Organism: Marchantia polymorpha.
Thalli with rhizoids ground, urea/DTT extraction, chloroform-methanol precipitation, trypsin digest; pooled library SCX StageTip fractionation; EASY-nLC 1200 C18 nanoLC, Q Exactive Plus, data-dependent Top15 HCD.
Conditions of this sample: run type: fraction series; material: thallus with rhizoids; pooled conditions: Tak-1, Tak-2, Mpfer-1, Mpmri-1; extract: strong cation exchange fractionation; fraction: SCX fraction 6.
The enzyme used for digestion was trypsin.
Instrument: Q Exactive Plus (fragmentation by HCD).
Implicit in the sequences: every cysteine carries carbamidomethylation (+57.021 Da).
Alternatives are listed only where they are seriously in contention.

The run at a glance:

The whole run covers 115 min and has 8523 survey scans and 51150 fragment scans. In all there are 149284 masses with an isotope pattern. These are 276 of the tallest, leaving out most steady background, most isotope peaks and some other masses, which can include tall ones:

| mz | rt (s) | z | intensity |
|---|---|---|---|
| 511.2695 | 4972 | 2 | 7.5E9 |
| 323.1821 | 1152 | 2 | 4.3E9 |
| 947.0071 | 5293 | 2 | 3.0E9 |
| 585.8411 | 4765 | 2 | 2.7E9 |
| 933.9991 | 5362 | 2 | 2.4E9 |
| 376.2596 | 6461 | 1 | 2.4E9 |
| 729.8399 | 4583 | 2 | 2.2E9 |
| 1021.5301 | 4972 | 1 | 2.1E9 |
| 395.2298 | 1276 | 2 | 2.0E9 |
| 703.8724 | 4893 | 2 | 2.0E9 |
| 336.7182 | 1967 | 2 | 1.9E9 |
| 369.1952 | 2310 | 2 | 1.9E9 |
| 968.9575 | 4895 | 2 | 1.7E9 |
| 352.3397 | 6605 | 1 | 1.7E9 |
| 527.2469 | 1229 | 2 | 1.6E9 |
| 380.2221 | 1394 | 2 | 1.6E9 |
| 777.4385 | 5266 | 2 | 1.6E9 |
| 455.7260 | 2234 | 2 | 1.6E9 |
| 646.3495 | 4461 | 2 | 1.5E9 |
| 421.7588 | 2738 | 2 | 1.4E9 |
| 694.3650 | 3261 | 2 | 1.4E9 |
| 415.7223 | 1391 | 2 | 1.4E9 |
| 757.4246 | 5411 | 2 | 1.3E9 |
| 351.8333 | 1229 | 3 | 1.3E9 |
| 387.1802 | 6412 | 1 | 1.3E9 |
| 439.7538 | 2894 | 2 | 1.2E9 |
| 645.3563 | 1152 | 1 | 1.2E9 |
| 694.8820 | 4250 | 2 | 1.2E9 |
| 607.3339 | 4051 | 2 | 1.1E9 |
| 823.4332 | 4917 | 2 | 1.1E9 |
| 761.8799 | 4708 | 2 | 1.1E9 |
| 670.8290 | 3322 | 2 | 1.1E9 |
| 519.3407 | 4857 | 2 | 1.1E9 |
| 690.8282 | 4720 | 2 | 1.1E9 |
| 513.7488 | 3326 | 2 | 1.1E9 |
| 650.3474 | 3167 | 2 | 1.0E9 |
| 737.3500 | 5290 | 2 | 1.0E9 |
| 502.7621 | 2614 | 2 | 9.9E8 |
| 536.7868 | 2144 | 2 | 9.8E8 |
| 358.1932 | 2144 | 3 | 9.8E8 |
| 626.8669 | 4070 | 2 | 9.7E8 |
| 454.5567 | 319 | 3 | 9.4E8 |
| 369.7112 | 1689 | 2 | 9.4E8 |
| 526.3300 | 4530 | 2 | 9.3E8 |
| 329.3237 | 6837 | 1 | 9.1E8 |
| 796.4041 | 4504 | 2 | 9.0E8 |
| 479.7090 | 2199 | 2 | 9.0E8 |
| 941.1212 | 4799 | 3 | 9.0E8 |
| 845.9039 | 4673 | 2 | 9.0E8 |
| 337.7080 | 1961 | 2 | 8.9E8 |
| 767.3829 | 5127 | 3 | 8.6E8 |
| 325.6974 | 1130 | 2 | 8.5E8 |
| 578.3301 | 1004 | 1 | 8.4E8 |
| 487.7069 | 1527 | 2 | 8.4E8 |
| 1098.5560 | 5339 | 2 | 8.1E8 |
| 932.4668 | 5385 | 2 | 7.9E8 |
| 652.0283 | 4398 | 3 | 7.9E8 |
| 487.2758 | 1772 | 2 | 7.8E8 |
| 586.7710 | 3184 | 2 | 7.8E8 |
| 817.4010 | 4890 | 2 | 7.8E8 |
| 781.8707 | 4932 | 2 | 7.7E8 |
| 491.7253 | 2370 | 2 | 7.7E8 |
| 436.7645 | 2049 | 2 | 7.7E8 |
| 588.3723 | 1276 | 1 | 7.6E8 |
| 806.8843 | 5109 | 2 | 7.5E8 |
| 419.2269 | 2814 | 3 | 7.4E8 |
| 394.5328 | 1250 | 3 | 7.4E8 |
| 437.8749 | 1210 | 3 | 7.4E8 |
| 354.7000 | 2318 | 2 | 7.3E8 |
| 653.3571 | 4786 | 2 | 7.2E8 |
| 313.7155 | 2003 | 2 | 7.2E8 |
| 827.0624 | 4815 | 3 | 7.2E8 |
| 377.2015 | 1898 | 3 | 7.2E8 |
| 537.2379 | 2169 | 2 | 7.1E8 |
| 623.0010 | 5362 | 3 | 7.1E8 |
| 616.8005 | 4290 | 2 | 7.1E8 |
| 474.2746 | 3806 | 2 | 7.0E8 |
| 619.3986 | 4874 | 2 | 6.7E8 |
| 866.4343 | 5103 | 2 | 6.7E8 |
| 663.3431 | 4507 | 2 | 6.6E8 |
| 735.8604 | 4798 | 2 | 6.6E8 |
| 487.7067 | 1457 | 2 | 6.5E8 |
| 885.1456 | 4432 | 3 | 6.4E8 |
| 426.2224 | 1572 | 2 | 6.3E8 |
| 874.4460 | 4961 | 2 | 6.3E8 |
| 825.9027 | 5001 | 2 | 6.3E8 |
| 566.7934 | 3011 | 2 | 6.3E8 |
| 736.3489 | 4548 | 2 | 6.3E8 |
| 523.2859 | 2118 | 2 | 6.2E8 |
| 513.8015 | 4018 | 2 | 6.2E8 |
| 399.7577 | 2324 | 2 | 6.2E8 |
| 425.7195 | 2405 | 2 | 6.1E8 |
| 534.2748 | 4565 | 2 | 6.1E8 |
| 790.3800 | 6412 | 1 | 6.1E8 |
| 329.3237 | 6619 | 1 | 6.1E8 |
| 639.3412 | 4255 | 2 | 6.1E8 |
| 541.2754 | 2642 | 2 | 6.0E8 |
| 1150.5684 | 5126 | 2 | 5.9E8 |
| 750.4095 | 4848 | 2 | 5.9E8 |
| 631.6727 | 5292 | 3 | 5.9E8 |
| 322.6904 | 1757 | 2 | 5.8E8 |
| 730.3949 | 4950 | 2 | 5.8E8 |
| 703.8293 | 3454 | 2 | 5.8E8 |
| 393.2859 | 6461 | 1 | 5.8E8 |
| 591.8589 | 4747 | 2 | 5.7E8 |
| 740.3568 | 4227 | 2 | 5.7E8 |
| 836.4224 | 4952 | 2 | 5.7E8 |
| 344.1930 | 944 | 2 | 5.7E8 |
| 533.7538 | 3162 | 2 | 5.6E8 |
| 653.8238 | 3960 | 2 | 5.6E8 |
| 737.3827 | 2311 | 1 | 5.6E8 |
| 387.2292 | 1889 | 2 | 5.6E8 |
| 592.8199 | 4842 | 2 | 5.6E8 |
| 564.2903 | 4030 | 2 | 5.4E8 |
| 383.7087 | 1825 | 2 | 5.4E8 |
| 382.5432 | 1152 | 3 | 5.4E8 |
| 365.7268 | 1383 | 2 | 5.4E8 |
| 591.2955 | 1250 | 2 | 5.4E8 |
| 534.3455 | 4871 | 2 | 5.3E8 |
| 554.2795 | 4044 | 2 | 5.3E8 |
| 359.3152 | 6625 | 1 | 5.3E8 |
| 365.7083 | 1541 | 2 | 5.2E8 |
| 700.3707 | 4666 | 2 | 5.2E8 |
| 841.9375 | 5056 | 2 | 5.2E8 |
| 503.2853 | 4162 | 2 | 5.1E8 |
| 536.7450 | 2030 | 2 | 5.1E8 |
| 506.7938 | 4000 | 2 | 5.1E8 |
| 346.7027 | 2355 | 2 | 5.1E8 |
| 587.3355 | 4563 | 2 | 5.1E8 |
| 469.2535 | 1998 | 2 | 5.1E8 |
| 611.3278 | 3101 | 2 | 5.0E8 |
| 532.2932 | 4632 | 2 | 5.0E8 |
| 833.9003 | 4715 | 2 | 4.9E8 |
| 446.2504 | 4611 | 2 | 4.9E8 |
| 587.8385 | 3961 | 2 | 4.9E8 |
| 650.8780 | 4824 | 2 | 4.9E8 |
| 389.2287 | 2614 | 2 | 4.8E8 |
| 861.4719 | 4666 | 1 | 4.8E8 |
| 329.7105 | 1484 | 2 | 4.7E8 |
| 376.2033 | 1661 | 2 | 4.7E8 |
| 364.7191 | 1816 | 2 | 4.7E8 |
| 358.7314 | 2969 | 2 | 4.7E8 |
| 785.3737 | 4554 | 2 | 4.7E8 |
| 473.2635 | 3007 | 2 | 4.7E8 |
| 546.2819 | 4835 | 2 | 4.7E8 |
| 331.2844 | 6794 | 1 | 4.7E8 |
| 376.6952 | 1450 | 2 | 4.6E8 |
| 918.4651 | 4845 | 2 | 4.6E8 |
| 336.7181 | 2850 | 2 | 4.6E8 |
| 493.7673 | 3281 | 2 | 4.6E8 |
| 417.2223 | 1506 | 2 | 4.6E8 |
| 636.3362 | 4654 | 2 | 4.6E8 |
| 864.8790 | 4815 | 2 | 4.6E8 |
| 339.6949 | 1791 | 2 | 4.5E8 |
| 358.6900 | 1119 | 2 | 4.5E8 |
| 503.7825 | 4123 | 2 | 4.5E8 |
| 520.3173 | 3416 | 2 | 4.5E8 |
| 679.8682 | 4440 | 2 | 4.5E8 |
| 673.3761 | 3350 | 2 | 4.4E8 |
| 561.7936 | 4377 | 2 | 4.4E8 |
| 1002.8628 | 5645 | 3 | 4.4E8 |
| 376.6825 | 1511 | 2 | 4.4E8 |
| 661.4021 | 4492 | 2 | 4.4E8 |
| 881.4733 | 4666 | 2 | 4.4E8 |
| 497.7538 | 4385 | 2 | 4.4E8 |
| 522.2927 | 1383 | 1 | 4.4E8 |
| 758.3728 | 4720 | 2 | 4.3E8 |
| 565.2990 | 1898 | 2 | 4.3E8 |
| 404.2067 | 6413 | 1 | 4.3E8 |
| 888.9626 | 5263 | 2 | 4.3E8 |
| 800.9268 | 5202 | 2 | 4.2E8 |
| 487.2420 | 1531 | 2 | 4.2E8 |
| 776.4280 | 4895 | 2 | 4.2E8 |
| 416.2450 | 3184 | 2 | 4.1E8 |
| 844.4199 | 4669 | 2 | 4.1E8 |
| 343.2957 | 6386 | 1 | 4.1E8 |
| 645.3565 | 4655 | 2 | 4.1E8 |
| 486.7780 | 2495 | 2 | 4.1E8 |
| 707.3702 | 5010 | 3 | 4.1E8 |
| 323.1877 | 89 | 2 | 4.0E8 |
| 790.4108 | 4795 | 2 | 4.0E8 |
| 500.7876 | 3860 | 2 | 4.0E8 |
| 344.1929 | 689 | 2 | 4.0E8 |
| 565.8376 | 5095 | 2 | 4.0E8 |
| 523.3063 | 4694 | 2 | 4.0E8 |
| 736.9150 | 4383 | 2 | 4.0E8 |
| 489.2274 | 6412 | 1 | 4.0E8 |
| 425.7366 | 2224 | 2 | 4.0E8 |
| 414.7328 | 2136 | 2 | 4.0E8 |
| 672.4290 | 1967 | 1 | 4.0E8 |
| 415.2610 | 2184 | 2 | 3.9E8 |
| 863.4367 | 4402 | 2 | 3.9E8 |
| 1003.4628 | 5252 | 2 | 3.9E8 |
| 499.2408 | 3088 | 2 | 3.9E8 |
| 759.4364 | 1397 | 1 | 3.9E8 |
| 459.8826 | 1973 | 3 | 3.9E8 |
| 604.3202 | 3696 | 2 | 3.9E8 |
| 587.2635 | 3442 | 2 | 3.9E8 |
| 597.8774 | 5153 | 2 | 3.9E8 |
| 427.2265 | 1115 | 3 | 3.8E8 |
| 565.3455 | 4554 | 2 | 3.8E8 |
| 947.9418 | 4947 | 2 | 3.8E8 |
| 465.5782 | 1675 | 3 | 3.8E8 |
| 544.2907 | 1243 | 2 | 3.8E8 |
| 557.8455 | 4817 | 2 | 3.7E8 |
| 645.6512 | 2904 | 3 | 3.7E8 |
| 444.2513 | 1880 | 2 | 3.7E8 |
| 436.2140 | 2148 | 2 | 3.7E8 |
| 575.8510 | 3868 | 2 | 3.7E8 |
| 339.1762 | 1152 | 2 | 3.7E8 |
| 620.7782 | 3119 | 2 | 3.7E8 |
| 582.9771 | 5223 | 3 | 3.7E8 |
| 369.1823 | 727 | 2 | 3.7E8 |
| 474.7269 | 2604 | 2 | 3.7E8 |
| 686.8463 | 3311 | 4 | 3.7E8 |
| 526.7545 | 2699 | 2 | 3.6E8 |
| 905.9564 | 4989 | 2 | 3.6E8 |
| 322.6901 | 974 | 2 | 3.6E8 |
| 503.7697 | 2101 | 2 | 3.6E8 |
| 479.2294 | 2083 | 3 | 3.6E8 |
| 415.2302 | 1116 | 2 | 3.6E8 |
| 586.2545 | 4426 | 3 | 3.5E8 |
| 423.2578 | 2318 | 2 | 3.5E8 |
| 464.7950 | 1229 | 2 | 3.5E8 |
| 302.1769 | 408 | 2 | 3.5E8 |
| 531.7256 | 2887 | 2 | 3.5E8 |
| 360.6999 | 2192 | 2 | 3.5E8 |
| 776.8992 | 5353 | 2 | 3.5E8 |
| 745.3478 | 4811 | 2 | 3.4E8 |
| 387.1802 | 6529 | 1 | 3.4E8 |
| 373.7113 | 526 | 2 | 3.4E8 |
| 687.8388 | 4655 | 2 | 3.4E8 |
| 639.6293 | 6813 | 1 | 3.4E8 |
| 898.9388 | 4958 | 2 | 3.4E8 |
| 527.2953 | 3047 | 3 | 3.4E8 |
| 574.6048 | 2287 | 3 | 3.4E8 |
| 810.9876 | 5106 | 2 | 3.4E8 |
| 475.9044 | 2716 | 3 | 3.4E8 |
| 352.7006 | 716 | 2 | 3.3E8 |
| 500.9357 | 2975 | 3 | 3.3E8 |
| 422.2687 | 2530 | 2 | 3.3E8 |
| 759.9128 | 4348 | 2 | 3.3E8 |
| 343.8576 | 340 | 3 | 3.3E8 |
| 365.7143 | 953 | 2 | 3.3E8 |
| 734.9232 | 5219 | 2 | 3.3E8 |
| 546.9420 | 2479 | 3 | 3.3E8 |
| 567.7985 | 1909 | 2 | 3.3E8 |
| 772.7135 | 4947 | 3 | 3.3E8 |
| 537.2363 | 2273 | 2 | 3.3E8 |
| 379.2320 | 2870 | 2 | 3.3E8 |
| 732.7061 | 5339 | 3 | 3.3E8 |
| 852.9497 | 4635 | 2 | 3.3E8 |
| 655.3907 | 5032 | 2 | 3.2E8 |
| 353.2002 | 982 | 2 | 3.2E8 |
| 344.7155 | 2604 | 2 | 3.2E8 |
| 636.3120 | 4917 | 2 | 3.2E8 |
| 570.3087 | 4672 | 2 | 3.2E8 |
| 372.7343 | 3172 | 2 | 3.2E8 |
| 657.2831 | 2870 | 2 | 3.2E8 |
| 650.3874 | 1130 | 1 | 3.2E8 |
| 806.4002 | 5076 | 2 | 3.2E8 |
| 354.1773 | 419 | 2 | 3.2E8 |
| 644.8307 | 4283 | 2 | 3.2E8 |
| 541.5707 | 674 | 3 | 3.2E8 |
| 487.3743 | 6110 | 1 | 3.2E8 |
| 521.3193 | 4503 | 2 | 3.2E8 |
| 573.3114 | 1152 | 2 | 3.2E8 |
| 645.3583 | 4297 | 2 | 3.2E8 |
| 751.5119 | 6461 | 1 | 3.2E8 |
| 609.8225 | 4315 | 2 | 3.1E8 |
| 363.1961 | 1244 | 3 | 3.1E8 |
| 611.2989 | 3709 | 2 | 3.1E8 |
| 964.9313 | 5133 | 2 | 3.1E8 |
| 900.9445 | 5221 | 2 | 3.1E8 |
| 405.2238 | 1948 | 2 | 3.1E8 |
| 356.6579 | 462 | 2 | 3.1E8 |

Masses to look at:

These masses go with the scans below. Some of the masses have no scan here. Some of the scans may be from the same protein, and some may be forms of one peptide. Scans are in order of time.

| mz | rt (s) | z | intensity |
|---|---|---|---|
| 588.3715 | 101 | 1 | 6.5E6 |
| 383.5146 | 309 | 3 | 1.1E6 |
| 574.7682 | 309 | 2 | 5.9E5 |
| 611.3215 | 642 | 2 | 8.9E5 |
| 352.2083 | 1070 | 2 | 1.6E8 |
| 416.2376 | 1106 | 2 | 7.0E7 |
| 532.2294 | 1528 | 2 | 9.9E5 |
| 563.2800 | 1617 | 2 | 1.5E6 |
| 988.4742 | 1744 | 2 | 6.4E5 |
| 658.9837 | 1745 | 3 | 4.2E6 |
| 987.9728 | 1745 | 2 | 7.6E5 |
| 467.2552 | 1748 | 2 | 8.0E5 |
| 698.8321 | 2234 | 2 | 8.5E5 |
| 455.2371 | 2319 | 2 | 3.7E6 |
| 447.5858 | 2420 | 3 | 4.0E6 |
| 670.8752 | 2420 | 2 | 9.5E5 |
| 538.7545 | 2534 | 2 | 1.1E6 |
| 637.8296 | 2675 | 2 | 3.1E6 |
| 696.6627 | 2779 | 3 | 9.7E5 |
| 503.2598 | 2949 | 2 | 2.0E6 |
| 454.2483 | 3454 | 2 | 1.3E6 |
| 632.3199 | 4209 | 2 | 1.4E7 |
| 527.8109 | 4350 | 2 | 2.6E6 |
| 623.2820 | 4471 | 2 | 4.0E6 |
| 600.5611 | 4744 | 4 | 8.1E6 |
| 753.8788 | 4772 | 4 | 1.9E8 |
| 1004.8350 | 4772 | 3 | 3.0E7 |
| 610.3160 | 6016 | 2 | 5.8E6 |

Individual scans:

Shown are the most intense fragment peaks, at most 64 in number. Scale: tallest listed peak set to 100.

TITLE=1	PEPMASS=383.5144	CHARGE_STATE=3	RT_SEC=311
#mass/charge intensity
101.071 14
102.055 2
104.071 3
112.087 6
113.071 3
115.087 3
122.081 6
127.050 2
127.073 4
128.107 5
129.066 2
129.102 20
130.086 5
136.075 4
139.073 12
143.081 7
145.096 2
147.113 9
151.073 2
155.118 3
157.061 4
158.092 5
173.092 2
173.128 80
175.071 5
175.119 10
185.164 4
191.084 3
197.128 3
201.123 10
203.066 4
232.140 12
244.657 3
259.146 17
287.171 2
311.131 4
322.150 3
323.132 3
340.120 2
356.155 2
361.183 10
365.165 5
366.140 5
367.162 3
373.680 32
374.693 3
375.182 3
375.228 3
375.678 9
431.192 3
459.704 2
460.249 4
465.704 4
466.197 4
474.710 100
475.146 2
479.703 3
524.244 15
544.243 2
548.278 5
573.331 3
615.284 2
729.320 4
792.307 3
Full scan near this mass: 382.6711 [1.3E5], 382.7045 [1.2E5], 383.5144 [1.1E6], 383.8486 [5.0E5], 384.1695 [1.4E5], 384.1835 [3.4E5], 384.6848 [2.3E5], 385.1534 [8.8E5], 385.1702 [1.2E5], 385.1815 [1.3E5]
Proposed peptide: TVSDNDREGR (0.99)
From: BZIP domain-containing protein (AXG93_942s1220, A0A176WBM1)
Fragment matches: 474.710 y8(2+); 173.128 a2; 373.680 y6(2+); 259.146 y4(2+); 524.244 y9(2+); 232.140 y2; 175.119 y1; 201.123 b2; 361.183 y3; 112.087 Imm-R-NH3; 365.165 y6-NH3(2+); 175.071 int SD-CO; 158.092 y1-NH3; 466.197 y8-NH3(2+); 203.066 int SD; 729.320 y6-NH3; 465.704 y8-H2O(2+); 431.192 y7(2+); 615.284 y5-NH3; 102.055 Imm-E

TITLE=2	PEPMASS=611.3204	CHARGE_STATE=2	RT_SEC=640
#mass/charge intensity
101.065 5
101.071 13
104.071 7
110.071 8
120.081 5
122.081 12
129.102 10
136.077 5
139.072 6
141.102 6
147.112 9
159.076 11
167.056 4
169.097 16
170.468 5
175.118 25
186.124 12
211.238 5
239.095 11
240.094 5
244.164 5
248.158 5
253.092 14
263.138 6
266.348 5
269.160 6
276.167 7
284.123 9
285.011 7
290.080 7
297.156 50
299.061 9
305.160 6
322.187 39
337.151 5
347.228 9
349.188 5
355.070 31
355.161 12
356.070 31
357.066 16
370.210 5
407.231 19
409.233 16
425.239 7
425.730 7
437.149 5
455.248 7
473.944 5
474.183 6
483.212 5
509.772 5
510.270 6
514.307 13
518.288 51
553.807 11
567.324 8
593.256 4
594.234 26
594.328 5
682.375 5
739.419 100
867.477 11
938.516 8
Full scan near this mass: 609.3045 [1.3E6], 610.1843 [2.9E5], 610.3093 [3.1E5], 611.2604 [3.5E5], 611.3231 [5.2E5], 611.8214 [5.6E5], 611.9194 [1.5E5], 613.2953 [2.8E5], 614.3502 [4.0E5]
Proposed peptide: DAPAQPQPNKR (0.99)
From: Matrin-type domain-containing protein (AXG93_4360s1150, A0A176W311)
Fragment matches: 739.419 y6; 518.288 y9(2+); 297.156 int PAQ; 175.118 y1; 514.307 y4; 101.071 Imm-Q; 355.161 b4; 159.076 a2; 867.477 y7; 553.807 y10(2+); 284.123 b3; 938.516 y8; 425.730 y7-NH3(2+); 510.270 y9-NH3(2+) isotope; 509.772 y9-NH3(2+); 337.151 b4-H2O; 370.210 y6(2+); 483.212 b5

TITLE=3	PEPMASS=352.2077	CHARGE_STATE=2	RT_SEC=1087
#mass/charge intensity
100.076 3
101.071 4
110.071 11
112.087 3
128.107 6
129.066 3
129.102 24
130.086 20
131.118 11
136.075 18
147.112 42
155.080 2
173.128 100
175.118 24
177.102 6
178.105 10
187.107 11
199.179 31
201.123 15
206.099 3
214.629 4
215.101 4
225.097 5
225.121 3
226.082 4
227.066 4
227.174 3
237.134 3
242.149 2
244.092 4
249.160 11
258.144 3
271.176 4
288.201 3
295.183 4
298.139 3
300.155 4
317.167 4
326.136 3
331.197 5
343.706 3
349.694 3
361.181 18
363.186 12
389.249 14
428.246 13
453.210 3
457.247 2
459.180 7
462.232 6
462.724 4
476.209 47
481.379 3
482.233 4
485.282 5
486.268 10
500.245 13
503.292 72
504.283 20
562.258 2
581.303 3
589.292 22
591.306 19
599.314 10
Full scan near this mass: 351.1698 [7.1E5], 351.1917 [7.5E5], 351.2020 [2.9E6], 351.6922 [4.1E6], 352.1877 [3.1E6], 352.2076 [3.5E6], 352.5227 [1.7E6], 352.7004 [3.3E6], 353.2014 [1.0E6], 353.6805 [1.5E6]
Proposed peptide: SIGLTGR (0.40) / LSGGLTR (0.15)
Fragment matches, assuming the first: 173.128 a2; 503.292 y5; 175.118 y1; 201.123 b2; 486.268 y5-NH3; 485.282 y5-H2O; 112.087 Imm-R-NH3; 258.144 b3

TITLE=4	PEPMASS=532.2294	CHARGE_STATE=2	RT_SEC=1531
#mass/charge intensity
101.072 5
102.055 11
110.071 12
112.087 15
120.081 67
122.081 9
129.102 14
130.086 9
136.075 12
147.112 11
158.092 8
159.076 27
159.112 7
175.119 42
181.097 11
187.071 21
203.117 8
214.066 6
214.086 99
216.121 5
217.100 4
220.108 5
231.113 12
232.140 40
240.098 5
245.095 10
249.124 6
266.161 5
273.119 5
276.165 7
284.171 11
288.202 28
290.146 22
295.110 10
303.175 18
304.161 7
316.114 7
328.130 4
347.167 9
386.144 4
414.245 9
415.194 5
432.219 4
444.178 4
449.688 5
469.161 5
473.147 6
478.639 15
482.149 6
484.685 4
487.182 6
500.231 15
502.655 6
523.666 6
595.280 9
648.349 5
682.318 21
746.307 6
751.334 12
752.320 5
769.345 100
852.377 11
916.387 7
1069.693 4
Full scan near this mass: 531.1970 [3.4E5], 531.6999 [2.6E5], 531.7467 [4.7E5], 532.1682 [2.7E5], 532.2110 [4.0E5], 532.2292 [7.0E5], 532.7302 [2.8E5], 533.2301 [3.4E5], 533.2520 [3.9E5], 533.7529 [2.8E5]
Proposed peptide: FM(+15.99)SSYEQR (0.99)
From: Matrin-type domain-containing protein (AXG93_4360s1150, A0A176W311)
Fragment matches: 769.345 y6; 120.081 Imm-F; 175.119 y1; 682.318 y5; 303.175 y2; 112.087 Imm-R-NH3; 500.231 precursor-CH4SO(2+); 136.075 Imm-Y; 231.113 b2-CH4SO; 751.334 y6-H2O; 852.377 y7-CH4SO; 102.055 Imm-E; 295.110 b2; 595.280 y4; 158.092 y1-NH3; 916.387 y7; 101.072 Imm-Q; 752.320 y6-NH3; 449.688 y7-H2O(2+); 415.194 y3-NH3; 432.219 y3

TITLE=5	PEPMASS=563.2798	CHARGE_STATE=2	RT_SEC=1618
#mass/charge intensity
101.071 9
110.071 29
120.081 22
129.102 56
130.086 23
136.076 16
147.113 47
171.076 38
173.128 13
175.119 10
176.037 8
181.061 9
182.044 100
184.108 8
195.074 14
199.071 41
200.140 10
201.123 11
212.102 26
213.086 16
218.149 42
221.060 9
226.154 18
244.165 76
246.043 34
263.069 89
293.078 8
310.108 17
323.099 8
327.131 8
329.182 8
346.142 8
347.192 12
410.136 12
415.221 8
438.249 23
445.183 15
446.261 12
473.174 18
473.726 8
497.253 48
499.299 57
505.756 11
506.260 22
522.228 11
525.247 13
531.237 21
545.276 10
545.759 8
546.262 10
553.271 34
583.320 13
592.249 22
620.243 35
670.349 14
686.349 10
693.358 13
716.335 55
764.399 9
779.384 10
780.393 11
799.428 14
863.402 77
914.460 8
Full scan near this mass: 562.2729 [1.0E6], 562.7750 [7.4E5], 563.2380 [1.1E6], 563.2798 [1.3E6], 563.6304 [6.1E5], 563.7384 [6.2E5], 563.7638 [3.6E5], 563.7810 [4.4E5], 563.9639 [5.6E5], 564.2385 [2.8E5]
Proposed peptide: not identified

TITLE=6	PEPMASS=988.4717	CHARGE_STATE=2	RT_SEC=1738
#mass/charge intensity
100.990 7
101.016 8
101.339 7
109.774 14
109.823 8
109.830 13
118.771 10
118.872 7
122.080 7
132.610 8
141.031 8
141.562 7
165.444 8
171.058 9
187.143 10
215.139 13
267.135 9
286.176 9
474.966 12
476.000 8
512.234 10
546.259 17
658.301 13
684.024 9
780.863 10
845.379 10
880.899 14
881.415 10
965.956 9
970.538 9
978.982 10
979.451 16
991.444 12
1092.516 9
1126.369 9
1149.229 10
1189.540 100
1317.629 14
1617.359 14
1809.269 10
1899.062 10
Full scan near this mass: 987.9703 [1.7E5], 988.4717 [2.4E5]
Proposed peptide: TLAENEKPTSGSVDENQR selected as M+1 (0.90)
From: BZIP domain-containing protein (AXG93_942s1220, A0A176WBM1)
Fragment matches: 1189.540 y11; 546.259 y4; 979.451 precursor-NH3(2+); 880.899 y16(2+); 1317.629 y12; 215.139 b2; 658.301 b6; 991.444 y9; 187.143 a2; 780.863 y14(2+); 512.234 b5-NH3; 845.379 y15(2+); 286.176 b3

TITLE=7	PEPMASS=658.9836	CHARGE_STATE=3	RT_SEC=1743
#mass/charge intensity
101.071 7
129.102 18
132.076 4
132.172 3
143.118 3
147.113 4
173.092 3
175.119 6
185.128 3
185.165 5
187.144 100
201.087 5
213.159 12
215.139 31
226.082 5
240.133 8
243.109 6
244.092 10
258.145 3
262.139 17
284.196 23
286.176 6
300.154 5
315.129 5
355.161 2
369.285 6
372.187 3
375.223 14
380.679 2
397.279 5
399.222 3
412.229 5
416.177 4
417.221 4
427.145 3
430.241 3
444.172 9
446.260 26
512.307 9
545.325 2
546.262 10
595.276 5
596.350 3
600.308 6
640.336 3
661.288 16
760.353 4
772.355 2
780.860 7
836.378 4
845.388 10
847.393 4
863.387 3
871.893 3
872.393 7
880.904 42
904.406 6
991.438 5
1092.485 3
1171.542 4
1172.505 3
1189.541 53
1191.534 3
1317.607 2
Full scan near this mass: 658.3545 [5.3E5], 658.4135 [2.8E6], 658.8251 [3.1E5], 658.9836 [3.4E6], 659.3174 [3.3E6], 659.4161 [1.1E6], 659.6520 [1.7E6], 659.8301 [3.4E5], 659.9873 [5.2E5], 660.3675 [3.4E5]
Proposed peptide: TLAENEKPTSGSVDENQR (0.99)
From: BZIP domain-containing protein (AXG93_942s1220, A0A176WBM1)
Fragment matches: 187.144 a2; 1189.541 y11; 880.904 y16(2+); 215.139 b2; 661.288 y5; 546.262 y4; 244.092 int EN; 845.388 y15(2+); 444.172 int AENE; 240.133 int EK-H2O; 780.860 y14(2+); 101.071 Imm-Q; 872.393 y16-NH3(2+); 286.176 b3; 904.406 y8; 243.109 int NQ; 175.119 y1; 595.276 y11(2+); 315.129 int AEN; 226.082 int EN-H2O; 991.438 y9; 201.087 int AE; 760.353 y6; 417.221 y3; 847.393 y7; 1171.542 y11-H2O; 836.378 y15-H2O(2+); 1092.485 y10; 372.187 int NEK; 871.893 y16-H2O(2+); 173.092 int AE-CO; 185.128 int LA; 258.145 int EK; 1172.505 y11-NH3; 380.679 y6(2+); 772.355 y14-NH3(2+)

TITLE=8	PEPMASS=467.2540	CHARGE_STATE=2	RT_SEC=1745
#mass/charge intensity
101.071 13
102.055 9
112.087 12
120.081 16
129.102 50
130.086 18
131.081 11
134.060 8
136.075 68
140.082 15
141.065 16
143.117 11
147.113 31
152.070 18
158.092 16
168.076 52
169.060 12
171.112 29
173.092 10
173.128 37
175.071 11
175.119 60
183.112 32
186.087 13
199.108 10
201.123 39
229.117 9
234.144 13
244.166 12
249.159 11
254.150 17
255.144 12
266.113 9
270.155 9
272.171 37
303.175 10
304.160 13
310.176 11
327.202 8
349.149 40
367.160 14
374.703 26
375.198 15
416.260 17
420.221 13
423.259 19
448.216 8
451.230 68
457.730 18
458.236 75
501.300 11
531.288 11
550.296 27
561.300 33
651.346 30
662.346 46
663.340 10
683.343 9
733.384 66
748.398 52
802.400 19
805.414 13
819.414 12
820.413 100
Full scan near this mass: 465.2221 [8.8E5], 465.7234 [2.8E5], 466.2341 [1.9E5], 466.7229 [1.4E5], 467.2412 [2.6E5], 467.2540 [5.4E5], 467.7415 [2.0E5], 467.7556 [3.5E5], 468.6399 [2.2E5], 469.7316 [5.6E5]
Proposed peptide: ISATSVAER (0.99)
From: RNA helicase (Mp_3g02150, A0AAF6AWL2)
Fragment matches: 820.413 y8; 733.384 y7; 175.119 y1; 662.346 y6; 201.123 b2; 173.128 a2; 561.300 y5; 183.112 b2-H2O; 802.400 y8-H2O; 254.150 b3-H2O; 158.092 y1-NH3; 375.198 y3; 304.160 y2; 112.087 Imm-R-NH3; 244.166 a3; 102.055 Imm-E

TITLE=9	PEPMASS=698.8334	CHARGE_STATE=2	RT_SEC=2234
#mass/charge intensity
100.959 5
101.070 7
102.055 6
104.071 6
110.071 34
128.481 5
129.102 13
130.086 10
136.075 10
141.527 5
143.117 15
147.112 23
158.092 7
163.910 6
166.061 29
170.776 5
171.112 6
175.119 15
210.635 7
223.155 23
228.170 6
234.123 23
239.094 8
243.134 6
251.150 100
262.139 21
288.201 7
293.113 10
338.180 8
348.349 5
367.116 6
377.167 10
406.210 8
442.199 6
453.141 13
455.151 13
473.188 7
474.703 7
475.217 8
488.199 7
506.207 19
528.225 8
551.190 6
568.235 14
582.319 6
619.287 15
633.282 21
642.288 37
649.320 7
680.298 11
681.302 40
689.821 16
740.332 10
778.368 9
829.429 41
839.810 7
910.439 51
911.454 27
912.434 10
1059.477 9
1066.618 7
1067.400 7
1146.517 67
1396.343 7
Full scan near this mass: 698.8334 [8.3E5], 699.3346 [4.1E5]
Proposed peptide: LHSDDPIIEDDK (0.99)
From: NAC-A/B domain-containing protein (AXG93_1406s1270, A0A176W222)
Fragment matches: 251.150 b2; 1146.517 y10; 829.429 y7; 642.288 y11(2+); 110.071 Imm-H; 147.112 y1; 223.155 a2; 262.139 y2; 633.282 y11-H2O(2+); 506.207 y4; 689.821 precursor-H2O(2+); 619.287 y5; 568.235 b5; 455.151 int HSDD; 129.102 y1-H2O; 377.167 y3; 130.086 y1-NH3; 778.368 b7; 1059.477 y9; 338.180 b3; 406.210 y7-H2O(2+); 488.199 y4-H2O; 473.188 int IEDD; 243.134 int IE; 102.055 Imm-E

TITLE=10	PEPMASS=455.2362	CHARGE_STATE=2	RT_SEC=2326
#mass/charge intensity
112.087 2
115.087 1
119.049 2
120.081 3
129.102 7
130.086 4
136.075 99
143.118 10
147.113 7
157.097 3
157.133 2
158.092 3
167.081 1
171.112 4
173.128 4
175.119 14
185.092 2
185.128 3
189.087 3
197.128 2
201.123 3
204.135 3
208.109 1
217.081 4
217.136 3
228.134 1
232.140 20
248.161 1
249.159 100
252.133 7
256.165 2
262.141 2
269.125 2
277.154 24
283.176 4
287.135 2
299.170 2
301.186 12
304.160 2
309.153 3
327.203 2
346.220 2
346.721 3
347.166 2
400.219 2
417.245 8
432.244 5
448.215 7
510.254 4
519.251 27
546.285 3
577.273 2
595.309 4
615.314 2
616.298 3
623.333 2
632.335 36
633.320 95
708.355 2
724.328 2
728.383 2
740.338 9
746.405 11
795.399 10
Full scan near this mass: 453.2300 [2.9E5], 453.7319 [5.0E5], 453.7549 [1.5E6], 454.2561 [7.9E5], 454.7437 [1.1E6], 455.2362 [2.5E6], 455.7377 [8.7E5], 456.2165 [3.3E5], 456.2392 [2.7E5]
Proposed peptide: YISELER (0.99)
From: BZIP domain-containing protein (AXG93_942s1220, A0A176WBM1)
Fragment matches: 249.159 a2; 136.075 Imm-Y; 633.320 y5; 277.154 b2; 175.119 y1; 746.405 y6; 417.245 y3; 173.128 int IS-CO; 217.081 int SE; 158.092 y1-NH3; 189.087 int SE-CO; 201.123 int IS; 546.285 y4; 616.298 y5-NH3; 615.314 y5-H2O; 287.135 y2-NH3; 400.219 y3-NH3; 304.160 y2; 112.087 Imm-R-NH3

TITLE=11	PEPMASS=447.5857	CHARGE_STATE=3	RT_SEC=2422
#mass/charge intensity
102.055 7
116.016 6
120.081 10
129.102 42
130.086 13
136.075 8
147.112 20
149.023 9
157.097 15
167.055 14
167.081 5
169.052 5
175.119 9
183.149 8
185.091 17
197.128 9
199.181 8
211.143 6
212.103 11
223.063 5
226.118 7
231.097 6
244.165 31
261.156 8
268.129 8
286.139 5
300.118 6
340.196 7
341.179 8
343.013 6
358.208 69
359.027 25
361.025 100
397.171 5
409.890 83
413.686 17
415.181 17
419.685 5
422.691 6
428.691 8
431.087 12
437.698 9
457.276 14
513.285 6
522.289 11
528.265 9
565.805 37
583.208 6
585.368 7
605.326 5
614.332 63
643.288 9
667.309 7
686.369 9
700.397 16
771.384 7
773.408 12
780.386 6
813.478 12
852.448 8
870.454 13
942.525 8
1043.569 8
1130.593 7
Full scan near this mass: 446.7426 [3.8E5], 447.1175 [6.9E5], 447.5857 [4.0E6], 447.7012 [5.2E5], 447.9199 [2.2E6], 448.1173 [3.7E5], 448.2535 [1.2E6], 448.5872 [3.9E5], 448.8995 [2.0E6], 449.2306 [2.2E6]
Proposed peptide: IPSTEIDKVPNK (0.99)
From: Matrin-type domain-containing protein (AXG93_4360s1150, A0A176W311)
Fragment matches: 409.890 y11(3+); 358.208 y3; 614.332 y11(2+); 129.102 y1-H2O; 565.805 y10(2+); 147.112 y1; 415.181 int PSTE; 700.397 y6; 457.276 y4; 130.086 y1-NH3; 813.478 y7; 522.289 y9(2+); 643.288 int PSTEID; 528.265 b5; 268.129 int PST-H2O; 183.149 a2; 1043.569 y9; 942.525 y8; 261.156 y2; 341.179 y3-NH3; 340.196 y3-H2O; 1130.593 y10; 585.368 y5; 102.055 Imm-E; 211.143 b2; 513.285 y9-H2O(2+); 286.139 int PST; 605.326 y11-H2O(2+)

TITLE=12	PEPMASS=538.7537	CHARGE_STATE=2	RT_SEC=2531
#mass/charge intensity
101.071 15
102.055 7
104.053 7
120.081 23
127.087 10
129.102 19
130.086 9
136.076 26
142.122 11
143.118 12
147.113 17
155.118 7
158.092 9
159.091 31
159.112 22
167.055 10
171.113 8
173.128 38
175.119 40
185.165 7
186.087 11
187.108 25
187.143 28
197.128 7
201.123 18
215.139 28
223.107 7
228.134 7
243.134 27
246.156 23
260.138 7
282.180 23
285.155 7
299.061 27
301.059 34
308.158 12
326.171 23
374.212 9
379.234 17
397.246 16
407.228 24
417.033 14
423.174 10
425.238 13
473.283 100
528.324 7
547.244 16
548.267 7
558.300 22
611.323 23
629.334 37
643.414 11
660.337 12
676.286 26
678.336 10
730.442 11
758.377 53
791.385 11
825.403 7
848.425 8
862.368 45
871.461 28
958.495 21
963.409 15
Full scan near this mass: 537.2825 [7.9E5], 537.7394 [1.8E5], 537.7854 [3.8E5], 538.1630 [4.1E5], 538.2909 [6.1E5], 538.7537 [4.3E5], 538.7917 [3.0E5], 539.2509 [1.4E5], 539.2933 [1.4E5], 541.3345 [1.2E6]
Proposed peptide: LTWENEER (0.99)
From: DNA-directed RNA polymerase subunit (Mp_6g07700, A0AAF6BPM0)
Fragment matches: 862.368 y6; 175.119 y1; 159.091 Imm-W; 187.143 a2; 215.139 b2; 676.286 y5; 547.244 y4; 963.409 y7; 423.174 y6-NH3(2+); 158.092 y1-NH3; 102.055 Imm-E; 197.128 b2-H2O

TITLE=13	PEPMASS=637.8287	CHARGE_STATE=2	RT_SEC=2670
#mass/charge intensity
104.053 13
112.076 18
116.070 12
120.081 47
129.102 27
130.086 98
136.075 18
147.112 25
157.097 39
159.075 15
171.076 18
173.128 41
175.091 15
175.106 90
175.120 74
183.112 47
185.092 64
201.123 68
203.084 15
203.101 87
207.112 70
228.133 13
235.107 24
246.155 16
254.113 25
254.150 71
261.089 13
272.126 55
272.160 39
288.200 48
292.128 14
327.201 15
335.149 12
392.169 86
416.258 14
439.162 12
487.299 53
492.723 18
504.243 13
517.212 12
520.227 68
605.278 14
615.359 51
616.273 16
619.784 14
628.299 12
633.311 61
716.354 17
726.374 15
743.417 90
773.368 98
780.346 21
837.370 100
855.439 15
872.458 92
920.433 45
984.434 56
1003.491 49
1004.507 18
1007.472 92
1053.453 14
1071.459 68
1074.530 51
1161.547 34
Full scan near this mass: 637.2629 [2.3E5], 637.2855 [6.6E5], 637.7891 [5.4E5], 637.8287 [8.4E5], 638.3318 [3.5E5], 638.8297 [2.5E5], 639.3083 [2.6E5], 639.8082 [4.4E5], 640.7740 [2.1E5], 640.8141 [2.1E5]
Proposed peptide: LSAMEQQAQLR (0.99)
From: BZIP domain-containing protein (AXG93_942s1220, A0A176WBM1)
Fragment matches: 872.458 y7; 743.417 y6; 175.120 y1; 254.150 b3-H2O; 201.123 b2; 487.299 y4; 1074.530 y9; 615.359 y5; 1003.491 y8; 288.200 y2; 183.112 b2-H2O; 173.128 a2; 272.160 b3; 1161.547 y10; 855.439 y7-NH3; 416.258 y3; 104.053 Imm-M
Further peaks fit a co-eluting peptide: TTSFGM(+15.99)LQGCR (2+), giving 203.101 b2; 335.149 y2; 392.169 y3; 520.227 y4; 633.311 y5; 780.346 y6; 837.370 y7; 984.434 y8

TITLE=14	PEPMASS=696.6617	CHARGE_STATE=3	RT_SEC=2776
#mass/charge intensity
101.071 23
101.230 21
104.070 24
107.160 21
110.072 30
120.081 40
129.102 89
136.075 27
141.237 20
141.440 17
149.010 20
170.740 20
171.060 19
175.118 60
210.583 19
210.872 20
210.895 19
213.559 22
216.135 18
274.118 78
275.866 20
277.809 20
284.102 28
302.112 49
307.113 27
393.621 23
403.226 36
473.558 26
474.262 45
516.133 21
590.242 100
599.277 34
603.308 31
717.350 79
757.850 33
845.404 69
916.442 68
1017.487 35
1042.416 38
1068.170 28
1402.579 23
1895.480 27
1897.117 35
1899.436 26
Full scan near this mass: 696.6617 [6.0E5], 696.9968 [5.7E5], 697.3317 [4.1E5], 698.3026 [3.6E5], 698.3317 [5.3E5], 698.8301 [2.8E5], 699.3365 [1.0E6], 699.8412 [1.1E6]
Proposed peptide: DWGSKPGSGGAATAQNEAIDR (0.99)
From: Matrin-type domain-containing protein (AXG93_4360s1150, A0A176W311)
Fragment matches: 717.350 y6; 274.118 a2; 845.404 y7; 916.442 y8; 175.118 y1; 302.112 b2; 474.262 y4; 403.226 y3; 1017.487 y9; 757.850 y16(2+); 603.308 y5; 284.102 b2-H2O; 101.071 Imm-Q

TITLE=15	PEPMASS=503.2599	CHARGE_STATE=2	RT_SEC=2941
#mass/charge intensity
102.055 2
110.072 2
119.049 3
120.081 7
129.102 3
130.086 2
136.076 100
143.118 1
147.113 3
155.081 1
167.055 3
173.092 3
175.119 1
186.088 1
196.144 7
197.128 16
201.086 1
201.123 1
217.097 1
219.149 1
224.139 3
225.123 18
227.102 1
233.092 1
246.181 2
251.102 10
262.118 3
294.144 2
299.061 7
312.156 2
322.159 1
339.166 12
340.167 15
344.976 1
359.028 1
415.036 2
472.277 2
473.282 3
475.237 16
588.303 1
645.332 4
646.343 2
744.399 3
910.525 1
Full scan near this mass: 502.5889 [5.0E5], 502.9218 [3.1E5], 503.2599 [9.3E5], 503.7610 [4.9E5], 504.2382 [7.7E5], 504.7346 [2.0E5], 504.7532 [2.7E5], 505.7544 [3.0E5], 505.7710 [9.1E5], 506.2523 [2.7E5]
Proposed peptide: FNVGDQGLR (0.90)
From: Snurportin-1 (Mp_3g22590, A0AAF6B3N5)
Fragment matches: 120.081 Imm-F; 645.332 y6; 262.118 b2; 744.399 y7; 473.282 y4; 175.119 y1; 588.303 y5

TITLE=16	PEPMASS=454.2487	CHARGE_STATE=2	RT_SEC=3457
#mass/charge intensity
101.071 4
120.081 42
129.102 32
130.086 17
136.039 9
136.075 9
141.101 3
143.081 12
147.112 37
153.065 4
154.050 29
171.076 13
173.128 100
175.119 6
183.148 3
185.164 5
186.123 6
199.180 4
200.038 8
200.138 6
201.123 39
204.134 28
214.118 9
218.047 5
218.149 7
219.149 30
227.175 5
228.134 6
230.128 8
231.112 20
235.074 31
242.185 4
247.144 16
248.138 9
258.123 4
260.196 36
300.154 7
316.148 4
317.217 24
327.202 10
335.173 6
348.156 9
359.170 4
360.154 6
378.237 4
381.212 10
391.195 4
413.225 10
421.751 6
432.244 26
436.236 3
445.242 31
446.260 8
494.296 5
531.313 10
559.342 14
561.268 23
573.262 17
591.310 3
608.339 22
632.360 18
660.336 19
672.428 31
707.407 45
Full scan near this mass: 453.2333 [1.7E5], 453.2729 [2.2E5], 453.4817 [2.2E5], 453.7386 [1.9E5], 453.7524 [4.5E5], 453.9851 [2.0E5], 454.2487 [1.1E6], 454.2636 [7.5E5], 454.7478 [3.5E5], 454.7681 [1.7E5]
Proposed peptide: QFTVDLGK (0.99)
From: Uncharacterized protein (Mp_5g07690, A0AAF6BG00)
Fragment matches: 120.081 Imm-F; 147.112 y1; 129.102 y1-H2O; 445.242 precursor-H2O(2+); 204.134 y2; 432.244 y4; 317.217 y3; 632.360 y6; 573.262 b5-H2O; 130.086 y1-NH3; 531.313 y5; 381.212 y7-H2O(2+); 248.138 a2; 186.123 y2-H2O; 360.154 b3-NH3; 258.123 b2-H2O; 101.071 a1; 316.148 int TVD; 359.170 b3-H2O

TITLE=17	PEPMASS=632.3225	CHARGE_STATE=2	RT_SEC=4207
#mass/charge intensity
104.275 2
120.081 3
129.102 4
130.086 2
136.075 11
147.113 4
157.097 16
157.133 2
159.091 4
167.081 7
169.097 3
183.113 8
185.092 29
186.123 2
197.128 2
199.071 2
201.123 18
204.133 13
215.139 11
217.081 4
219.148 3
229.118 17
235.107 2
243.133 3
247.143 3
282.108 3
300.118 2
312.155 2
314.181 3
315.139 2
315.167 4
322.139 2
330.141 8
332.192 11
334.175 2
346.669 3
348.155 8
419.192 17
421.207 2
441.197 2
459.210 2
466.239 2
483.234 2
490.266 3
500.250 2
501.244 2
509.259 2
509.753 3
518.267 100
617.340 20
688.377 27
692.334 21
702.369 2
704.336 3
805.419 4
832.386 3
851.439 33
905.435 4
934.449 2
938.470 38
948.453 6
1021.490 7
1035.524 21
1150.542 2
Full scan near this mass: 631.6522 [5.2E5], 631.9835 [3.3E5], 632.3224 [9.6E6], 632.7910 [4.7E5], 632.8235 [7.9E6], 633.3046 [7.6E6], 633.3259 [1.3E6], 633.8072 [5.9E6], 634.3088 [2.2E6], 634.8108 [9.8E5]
Proposed peptide: LDPSYAVWQGK (0.99)
From: Xaa-Pro dipeptidase (AXG93_4448s1270, A0A176VE68)
Fragment matches: 518.267 y4; 938.470 y8; 851.439 y7; 185.092 int PS; 688.377 y6; 1035.524 y9; 617.340 y5; 201.123 a2; 419.192 int PSYA; 229.118 b2; 157.097 int PS-CO; 204.133 y2; 332.192 y3; 136.075 Imm-Y; 348.155 int PSY; 167.081 int PS-H2O; 129.102 y1-H2O; 147.113 y1; 315.167 y3-NH3; 159.091 Imm-W; 704.336 int PSYAVW; 282.108 int DPS-H2O; 314.181 y3-H2O; 509.753 y9-NH3(2+); 501.244 y4-NH3; 334.175 int YAV; 235.107 int YA; 1150.542 y10; 322.139 int SYA; 130.086 y1-NH3; 509.259 y9-H2O(2+); 421.207 int SYAV; 300.118 int DPS; 186.123 y2-H2O

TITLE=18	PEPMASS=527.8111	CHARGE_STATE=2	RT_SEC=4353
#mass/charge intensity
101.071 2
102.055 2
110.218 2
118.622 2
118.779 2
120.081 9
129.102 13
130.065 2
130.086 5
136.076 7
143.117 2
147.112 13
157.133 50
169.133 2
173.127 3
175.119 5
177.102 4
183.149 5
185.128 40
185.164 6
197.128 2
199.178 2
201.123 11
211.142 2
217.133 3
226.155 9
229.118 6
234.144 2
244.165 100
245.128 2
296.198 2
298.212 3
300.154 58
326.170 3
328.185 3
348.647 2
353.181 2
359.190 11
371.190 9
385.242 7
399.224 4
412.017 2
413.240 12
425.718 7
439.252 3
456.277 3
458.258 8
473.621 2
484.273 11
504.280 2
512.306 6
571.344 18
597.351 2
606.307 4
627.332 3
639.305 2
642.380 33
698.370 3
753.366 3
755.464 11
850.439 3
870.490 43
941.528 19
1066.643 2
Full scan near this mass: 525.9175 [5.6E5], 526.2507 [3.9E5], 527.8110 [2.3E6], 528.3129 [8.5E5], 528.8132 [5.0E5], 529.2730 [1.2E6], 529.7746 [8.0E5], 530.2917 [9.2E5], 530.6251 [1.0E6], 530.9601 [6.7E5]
Proposed peptide: LADLALVDPK (0.99)
From: BZIP domain-containing protein (AXG93_942s1220, A0A176WBM1)
Fragment matches: 244.165 y2; 300.154 b3; 157.133 a2; 870.490 y8; 185.128 b2; 642.380 y6; 941.528 y9; 571.344 y5; 147.112 y1; 129.102 y1-H2O; 413.240 b4; 359.190 y3; 755.464 y7; 201.123 int DL-CO; 484.273 b5; 371.190 int ADLA; 226.155 y2-H2O; 458.258 y4; 385.242 a4; 229.118 int DL; 130.086 y1-NH3; 399.224 int ALVD; 456.277 a5; 328.185 int LVD; 298.212 int LAL

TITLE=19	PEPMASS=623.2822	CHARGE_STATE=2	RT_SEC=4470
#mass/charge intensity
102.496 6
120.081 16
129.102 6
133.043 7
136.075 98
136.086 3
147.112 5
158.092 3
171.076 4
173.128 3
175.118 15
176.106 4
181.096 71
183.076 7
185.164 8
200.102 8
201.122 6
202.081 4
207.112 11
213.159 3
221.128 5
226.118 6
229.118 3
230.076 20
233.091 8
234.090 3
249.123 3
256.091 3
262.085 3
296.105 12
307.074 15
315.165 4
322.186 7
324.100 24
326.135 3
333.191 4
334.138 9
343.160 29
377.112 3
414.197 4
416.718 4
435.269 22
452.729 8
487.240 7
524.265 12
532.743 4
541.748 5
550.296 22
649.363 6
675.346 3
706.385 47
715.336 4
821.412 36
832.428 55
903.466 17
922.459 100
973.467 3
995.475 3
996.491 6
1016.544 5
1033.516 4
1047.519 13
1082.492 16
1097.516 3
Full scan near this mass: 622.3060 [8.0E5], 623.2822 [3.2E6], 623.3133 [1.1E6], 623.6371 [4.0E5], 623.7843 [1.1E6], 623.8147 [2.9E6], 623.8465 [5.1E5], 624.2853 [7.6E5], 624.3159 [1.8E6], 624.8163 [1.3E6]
Proposed peptide: YCTDGVDLFR (0.99)
From: Xaa-Pro dipeptidase (AXG93_4448s1270, A0A176VE68)
Fragment matches: 922.459 y8; 136.075 Imm-Y; 706.385 y6; 821.412 y7; 324.100 b2; 435.269 y3; 550.296 y4; 120.081 Imm-F; 1082.492 y9; 175.118 y1; 296.105 a2; 452.729 y8-H2O(2+); 322.186 y2; 133.043 Imm-C(cam); 649.363 y5; 201.122 int DL-CO; 541.748 y9(2+); 532.743 y9-H2O(2+); 234.090 int CT-CO; 229.118 int DL; 262.085 int CT; 377.112 int CTD; 158.092 y1-NH3

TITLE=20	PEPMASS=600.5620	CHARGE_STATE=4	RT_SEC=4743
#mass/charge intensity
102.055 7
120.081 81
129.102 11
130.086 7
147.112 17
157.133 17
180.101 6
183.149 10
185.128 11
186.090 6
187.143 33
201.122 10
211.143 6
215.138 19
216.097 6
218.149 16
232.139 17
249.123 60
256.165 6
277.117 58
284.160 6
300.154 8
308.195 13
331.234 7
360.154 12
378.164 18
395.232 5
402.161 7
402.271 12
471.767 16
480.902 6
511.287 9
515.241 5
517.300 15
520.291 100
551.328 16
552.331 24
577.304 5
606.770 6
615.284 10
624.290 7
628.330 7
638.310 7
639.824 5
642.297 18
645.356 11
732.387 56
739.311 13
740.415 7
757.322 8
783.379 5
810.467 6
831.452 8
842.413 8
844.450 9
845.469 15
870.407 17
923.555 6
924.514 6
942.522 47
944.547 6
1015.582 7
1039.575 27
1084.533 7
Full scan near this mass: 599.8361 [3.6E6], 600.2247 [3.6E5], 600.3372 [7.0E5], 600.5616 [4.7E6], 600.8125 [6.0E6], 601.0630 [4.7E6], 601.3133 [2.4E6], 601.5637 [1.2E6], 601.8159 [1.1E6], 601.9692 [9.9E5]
Proposed peptide: unknown

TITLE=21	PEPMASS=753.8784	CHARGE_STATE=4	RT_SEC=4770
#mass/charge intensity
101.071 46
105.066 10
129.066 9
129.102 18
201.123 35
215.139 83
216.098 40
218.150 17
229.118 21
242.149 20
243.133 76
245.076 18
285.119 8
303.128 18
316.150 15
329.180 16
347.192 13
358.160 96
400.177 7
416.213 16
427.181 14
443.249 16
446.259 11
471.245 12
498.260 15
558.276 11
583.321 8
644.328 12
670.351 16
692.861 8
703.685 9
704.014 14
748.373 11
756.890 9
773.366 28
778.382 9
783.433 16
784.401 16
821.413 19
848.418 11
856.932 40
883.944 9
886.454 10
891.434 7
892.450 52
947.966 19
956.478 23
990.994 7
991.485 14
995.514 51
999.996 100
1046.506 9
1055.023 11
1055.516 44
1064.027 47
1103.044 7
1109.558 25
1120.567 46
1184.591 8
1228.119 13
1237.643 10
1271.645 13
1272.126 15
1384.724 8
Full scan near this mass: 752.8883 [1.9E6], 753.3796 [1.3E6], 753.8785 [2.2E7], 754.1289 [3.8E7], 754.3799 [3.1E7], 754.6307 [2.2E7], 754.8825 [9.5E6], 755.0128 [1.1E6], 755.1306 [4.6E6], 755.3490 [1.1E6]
Proposed peptide: IEDLSSQLQSQAAEQFKNPDLSHVEAK (0.99)
From: NAC-A/B domain-containing protein (AXG93_1406s1270, A0A176W222)
Fragment matches: 999.996 y18(2+); 358.160 b3; 215.139 a2; 243.133 b2; 892.450 y16(2+); 995.514 y9; 1064.027 y19(2+); 101.071 Imm-Q; 1120.567 y20(2+); 1055.516 y19-NH3(2+); 216.098 int SQ; 856.932 y15(2+); 201.123 y2-NH3; 773.366 b7; 1109.558 y10; 956.478 y17(2+); 229.118 int DL; 242.149 int QL; 947.966 y17-NH3(2+); 821.413 y14(2+); 129.102 y1-H2O; 303.128 int SSQ; 245.076 int ED; 218.150 y2; 670.351 y6; 443.249 a4; 783.433 y7; 416.213 int LSSQ; 329.180 y3-H2O; 498.260 y9(2+); 316.150 int DLS; 991.485 y18-NH3(2+); 347.192 y3; 1228.119 y22(2+); 471.245 b4; 446.259 y4; 1055.023 y19-H2O(2+); 848.418 y15-NH3(2+); 748.373 y13-NH3(2+); 558.276 b5; 1237.643 y11; 886.454 b8; 883.944 y16-NH3(2+); 756.890 y13(2+); 583.321 y5; 285.119 int SSQ-H2O; 1184.591 y21(2+); 692.861 y12(2+); 1384.724 y12; 990.994 y18-H2O(2+)

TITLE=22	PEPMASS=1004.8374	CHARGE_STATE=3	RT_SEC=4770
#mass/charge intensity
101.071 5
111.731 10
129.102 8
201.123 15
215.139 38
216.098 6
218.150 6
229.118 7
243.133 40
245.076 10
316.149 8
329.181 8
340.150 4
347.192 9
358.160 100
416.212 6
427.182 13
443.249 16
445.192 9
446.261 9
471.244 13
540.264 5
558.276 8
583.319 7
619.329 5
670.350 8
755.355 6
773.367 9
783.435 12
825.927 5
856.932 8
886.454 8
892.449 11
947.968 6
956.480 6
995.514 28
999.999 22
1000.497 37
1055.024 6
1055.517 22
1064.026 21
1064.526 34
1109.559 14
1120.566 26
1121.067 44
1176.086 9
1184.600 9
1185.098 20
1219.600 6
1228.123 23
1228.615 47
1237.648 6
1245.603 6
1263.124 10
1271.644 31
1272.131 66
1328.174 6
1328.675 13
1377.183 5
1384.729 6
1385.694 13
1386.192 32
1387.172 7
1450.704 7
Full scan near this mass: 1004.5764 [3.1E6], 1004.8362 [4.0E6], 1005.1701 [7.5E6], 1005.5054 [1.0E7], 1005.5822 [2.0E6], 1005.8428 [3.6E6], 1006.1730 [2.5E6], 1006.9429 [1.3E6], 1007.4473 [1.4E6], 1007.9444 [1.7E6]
Same neutral mass as scan 21, in a different charge state and at about the same time. Recurring here: that scan's y15(2+), y16(2+), y17(2+), y18(2+), y19(2+), y20(2+), y21(2+) and y22(2+).
Proposed peptide: IEDLSSQLQSQAAEQFKNPDLSHVEAK (0.99)
From: NAC-A/B domain-containing protein (AXG93_1406s1270, A0A176W222)
Fragment matches: 358.160 b3; 1228.615 y22(2+) isotope; 1121.067 y20(2+) isotope; 243.133 b2; 215.139 a2; 1000.497 b18-H2O(2+); 1064.526 y19(2+) isotope; 1386.192 y25(2+) isotope; 995.514 y9; 1120.566 y20(2+); 1228.123 y22(2+); 999.999 y18(2+); 1055.517 y19-NH3(2+); 1064.026 y19(2+); 1185.098 y21(2+) isotope; 443.249 a4; 201.123 y2-NH3; 1109.559 y10; 1328.675 y24(2+) isotope; 471.244 b4; 1385.694 y25(2+); 783.435 y7; 892.449 y16(2+); 245.076 int ED; 1263.124 y23-NH3(2+); 445.192 int EDLS; 347.192 y3; 773.367 b7; 1184.600 y21(2+); 446.261 y4; 1176.086 y21-NH3(2+); 670.350 y6; 129.102 y1-H2O; 886.454 b8; 558.276 b5; 856.932 y15(2+); 316.149 int DLS; 329.181 y3-H2O; 229.118 int DL; 583.319 y5; 216.098 int SQ; 1219.600 y22-NH3(2+); 1328.174 y24(2+); 956.480 y17(2+); 1237.648 y11; 755.355 b7-H2O; 218.150 y2; 947.968 y17-NH3(2+); 1055.024 y19-H2O(2+); 1384.729 y12; 416.212 int LSSQ; 619.329 y11(2+); 540.264 b5-H2O; 101.071 Imm-Q; 1377.183 y25-NH3(2+); 340.150 b3-H2O

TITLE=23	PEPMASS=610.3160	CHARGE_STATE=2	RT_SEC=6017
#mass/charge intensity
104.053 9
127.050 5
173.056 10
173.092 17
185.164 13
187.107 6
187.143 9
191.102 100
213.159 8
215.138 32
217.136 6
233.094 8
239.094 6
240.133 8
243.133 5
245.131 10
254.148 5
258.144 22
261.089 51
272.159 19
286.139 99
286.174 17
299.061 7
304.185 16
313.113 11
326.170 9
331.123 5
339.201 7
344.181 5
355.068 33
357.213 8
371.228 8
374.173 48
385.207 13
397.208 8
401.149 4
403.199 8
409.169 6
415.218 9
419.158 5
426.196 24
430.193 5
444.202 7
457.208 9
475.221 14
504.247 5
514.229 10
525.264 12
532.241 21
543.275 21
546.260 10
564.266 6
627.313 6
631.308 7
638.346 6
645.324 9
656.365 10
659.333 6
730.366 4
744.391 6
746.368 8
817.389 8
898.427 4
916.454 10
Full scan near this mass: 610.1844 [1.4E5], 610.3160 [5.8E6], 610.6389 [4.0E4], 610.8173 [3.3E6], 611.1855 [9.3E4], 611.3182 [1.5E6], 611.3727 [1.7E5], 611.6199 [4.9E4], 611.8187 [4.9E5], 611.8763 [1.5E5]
Proposed peptide: GDIVSAIMELTA (0.99)
From: NAC-A/B domain-containing protein (AXG93_1406s1270, A0A176W222)
Fragment matches: 191.102 y2; 286.139 b3; 261.089 int ME; 374.173 int IME; 215.138 int LT; 258.144 a3; 543.275 b6; 272.159 int SAI; 286.174 y3-H2O; 173.092 y2-H2O; 304.185 y3; 475.221 int MELT; 385.207 b4; 185.164 int IV-CO; 525.264 b6-H2O; 546.260 y5-H2O; 173.056 b2; 245.131 int IM; 656.365 b7; 916.454 b9; 326.170 int ELT-H2O; 415.218 y4-H2O; 187.143 int LT-CO; 104.053 Imm-M; 213.159 int IV; 357.213 a4; 233.094 int ME-CO; 371.228 int IVSA; 403.199 int SAIM; 217.136 int IM-CO; 659.333 y6-H2O; 564.266 y5; 638.346 b7-H2O; 187.107 int VS; 243.133 int EL; 254.148 int SAI-H2O; 344.181 int ELT; 898.427 b9-H2O

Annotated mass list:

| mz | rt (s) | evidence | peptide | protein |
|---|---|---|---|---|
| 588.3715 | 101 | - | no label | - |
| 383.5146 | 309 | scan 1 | TVSDNDREGR | BZIP domain-containing protein (A0A176WBM1) |
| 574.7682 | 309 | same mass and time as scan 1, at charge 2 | TVSDNDREGR | BZIP domain-containing protein (A0A176WBM1) |
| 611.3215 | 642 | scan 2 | DAPAQPQPNKR | Matrin-type domain-containing protein (A0A176W311) |
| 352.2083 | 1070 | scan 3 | SIGLTGR (only a guess) | - |
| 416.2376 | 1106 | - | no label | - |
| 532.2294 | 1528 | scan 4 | FM(+15.99)SSYEQR | Matrin-type domain-containing protein (A0A176W311) |
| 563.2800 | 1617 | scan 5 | no label | - |
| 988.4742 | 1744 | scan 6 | TLAENEKPTSGSVDENQR selected as M+1 | BZIP domain-containing protein (A0A176WBM1) |
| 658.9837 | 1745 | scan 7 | TLAENEKPTSGSVDENQR | BZIP domain-containing protein (A0A176WBM1) |
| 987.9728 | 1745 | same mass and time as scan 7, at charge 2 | TLAENEKPTSGSVDENQR | BZIP domain-containing protein (A0A176WBM1) |
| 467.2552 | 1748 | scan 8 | ISATSVAER | RNA helicase (A0AAF6AWL2) |
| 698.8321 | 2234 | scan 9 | LHSDDPIIEDDK | NAC-A/B domain-containing protein (A0A176W222) |
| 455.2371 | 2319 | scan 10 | YISELER | BZIP domain-containing protein (A0A176WBM1) |
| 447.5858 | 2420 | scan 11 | IPSTEIDKVPNK | Matrin-type domain-containing protein (A0A176W311) |
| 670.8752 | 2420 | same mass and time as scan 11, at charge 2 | IPSTEIDKVPNK | Matrin-type domain-containing protein (A0A176W311) |
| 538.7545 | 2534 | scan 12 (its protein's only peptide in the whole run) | LTWENEER | DNA-directed RNA polymerase subunit (A0AAF6BPM0) (rests on one peptide) |
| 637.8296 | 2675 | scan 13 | LSAMEQQAQLR | BZIP domain-containing protein (A0A176WBM1) |
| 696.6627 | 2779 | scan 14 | DWGSKPGSGGAATAQNEAIDR | Matrin-type domain-containing protein (A0A176W311) |
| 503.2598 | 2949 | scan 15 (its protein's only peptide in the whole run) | FNVGDQGLR | Snurportin-1 (A0AAF6B3N5) (rests on one peptide) |
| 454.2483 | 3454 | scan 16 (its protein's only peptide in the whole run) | QFTVDLGK | Uncharacterized protein (A0AAF6BG00) (rests on one peptide) |
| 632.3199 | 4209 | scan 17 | LDPSYAVWQGK | Xaa-Pro dipeptidase (A0A176VE68) |
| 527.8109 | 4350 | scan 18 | LADLALVDPK | BZIP domain-containing protein (A0A176WBM1) |
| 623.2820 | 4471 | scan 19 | YCTDGVDLFR | Xaa-Pro dipeptidase (A0A176VE68) |
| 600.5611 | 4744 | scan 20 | no label | - |
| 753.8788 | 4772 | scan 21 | IEDLSSQLQSQAAEQFKNPDLSHVEAK | NAC-A/B domain-containing protein (A0A176W222) |
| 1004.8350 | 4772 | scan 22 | IEDLSSQLQSQAAEQFKNPDLSHVEAK | NAC-A/B domain-containing protein (A0A176W222) |
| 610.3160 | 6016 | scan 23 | GDIVSAIMELTA | NAC-A/B domain-containing protein (A0A176W222) |

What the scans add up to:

- Scans 1, 6, 7, 10, 13 and 18: 5 peptides of BZIP domain-containing protein (AXG93_942s1220, A0A176WBM1). These scans cover residues 420-437, 458-467, 626-635, 657-663 and 700-710 of its 817 residues.
- Scans 2, 4, 11 and 14: 4 peptides of Matrin-type domain-containing protein (AXG93_4360s1150, A0A176W311). These scans cover residues 4-24, 90-100, 149-156 and 181-192 of its 376 residues.
- Scans 9, 21, 22 and 23: 3 peptides of NAC-A/B domain-containing protein (AXG93_1406s1270, A0A176W222). These scans cover residues 18-29, 118-144 and 194-205 of its 205 residues.
- Scans 17 and 19: 2 peptides of Xaa-Pro dipeptidase (AXG93_4448s1270, A0A176VE68). These scans cover residues 56-65 and 99-109 of its 471 residues.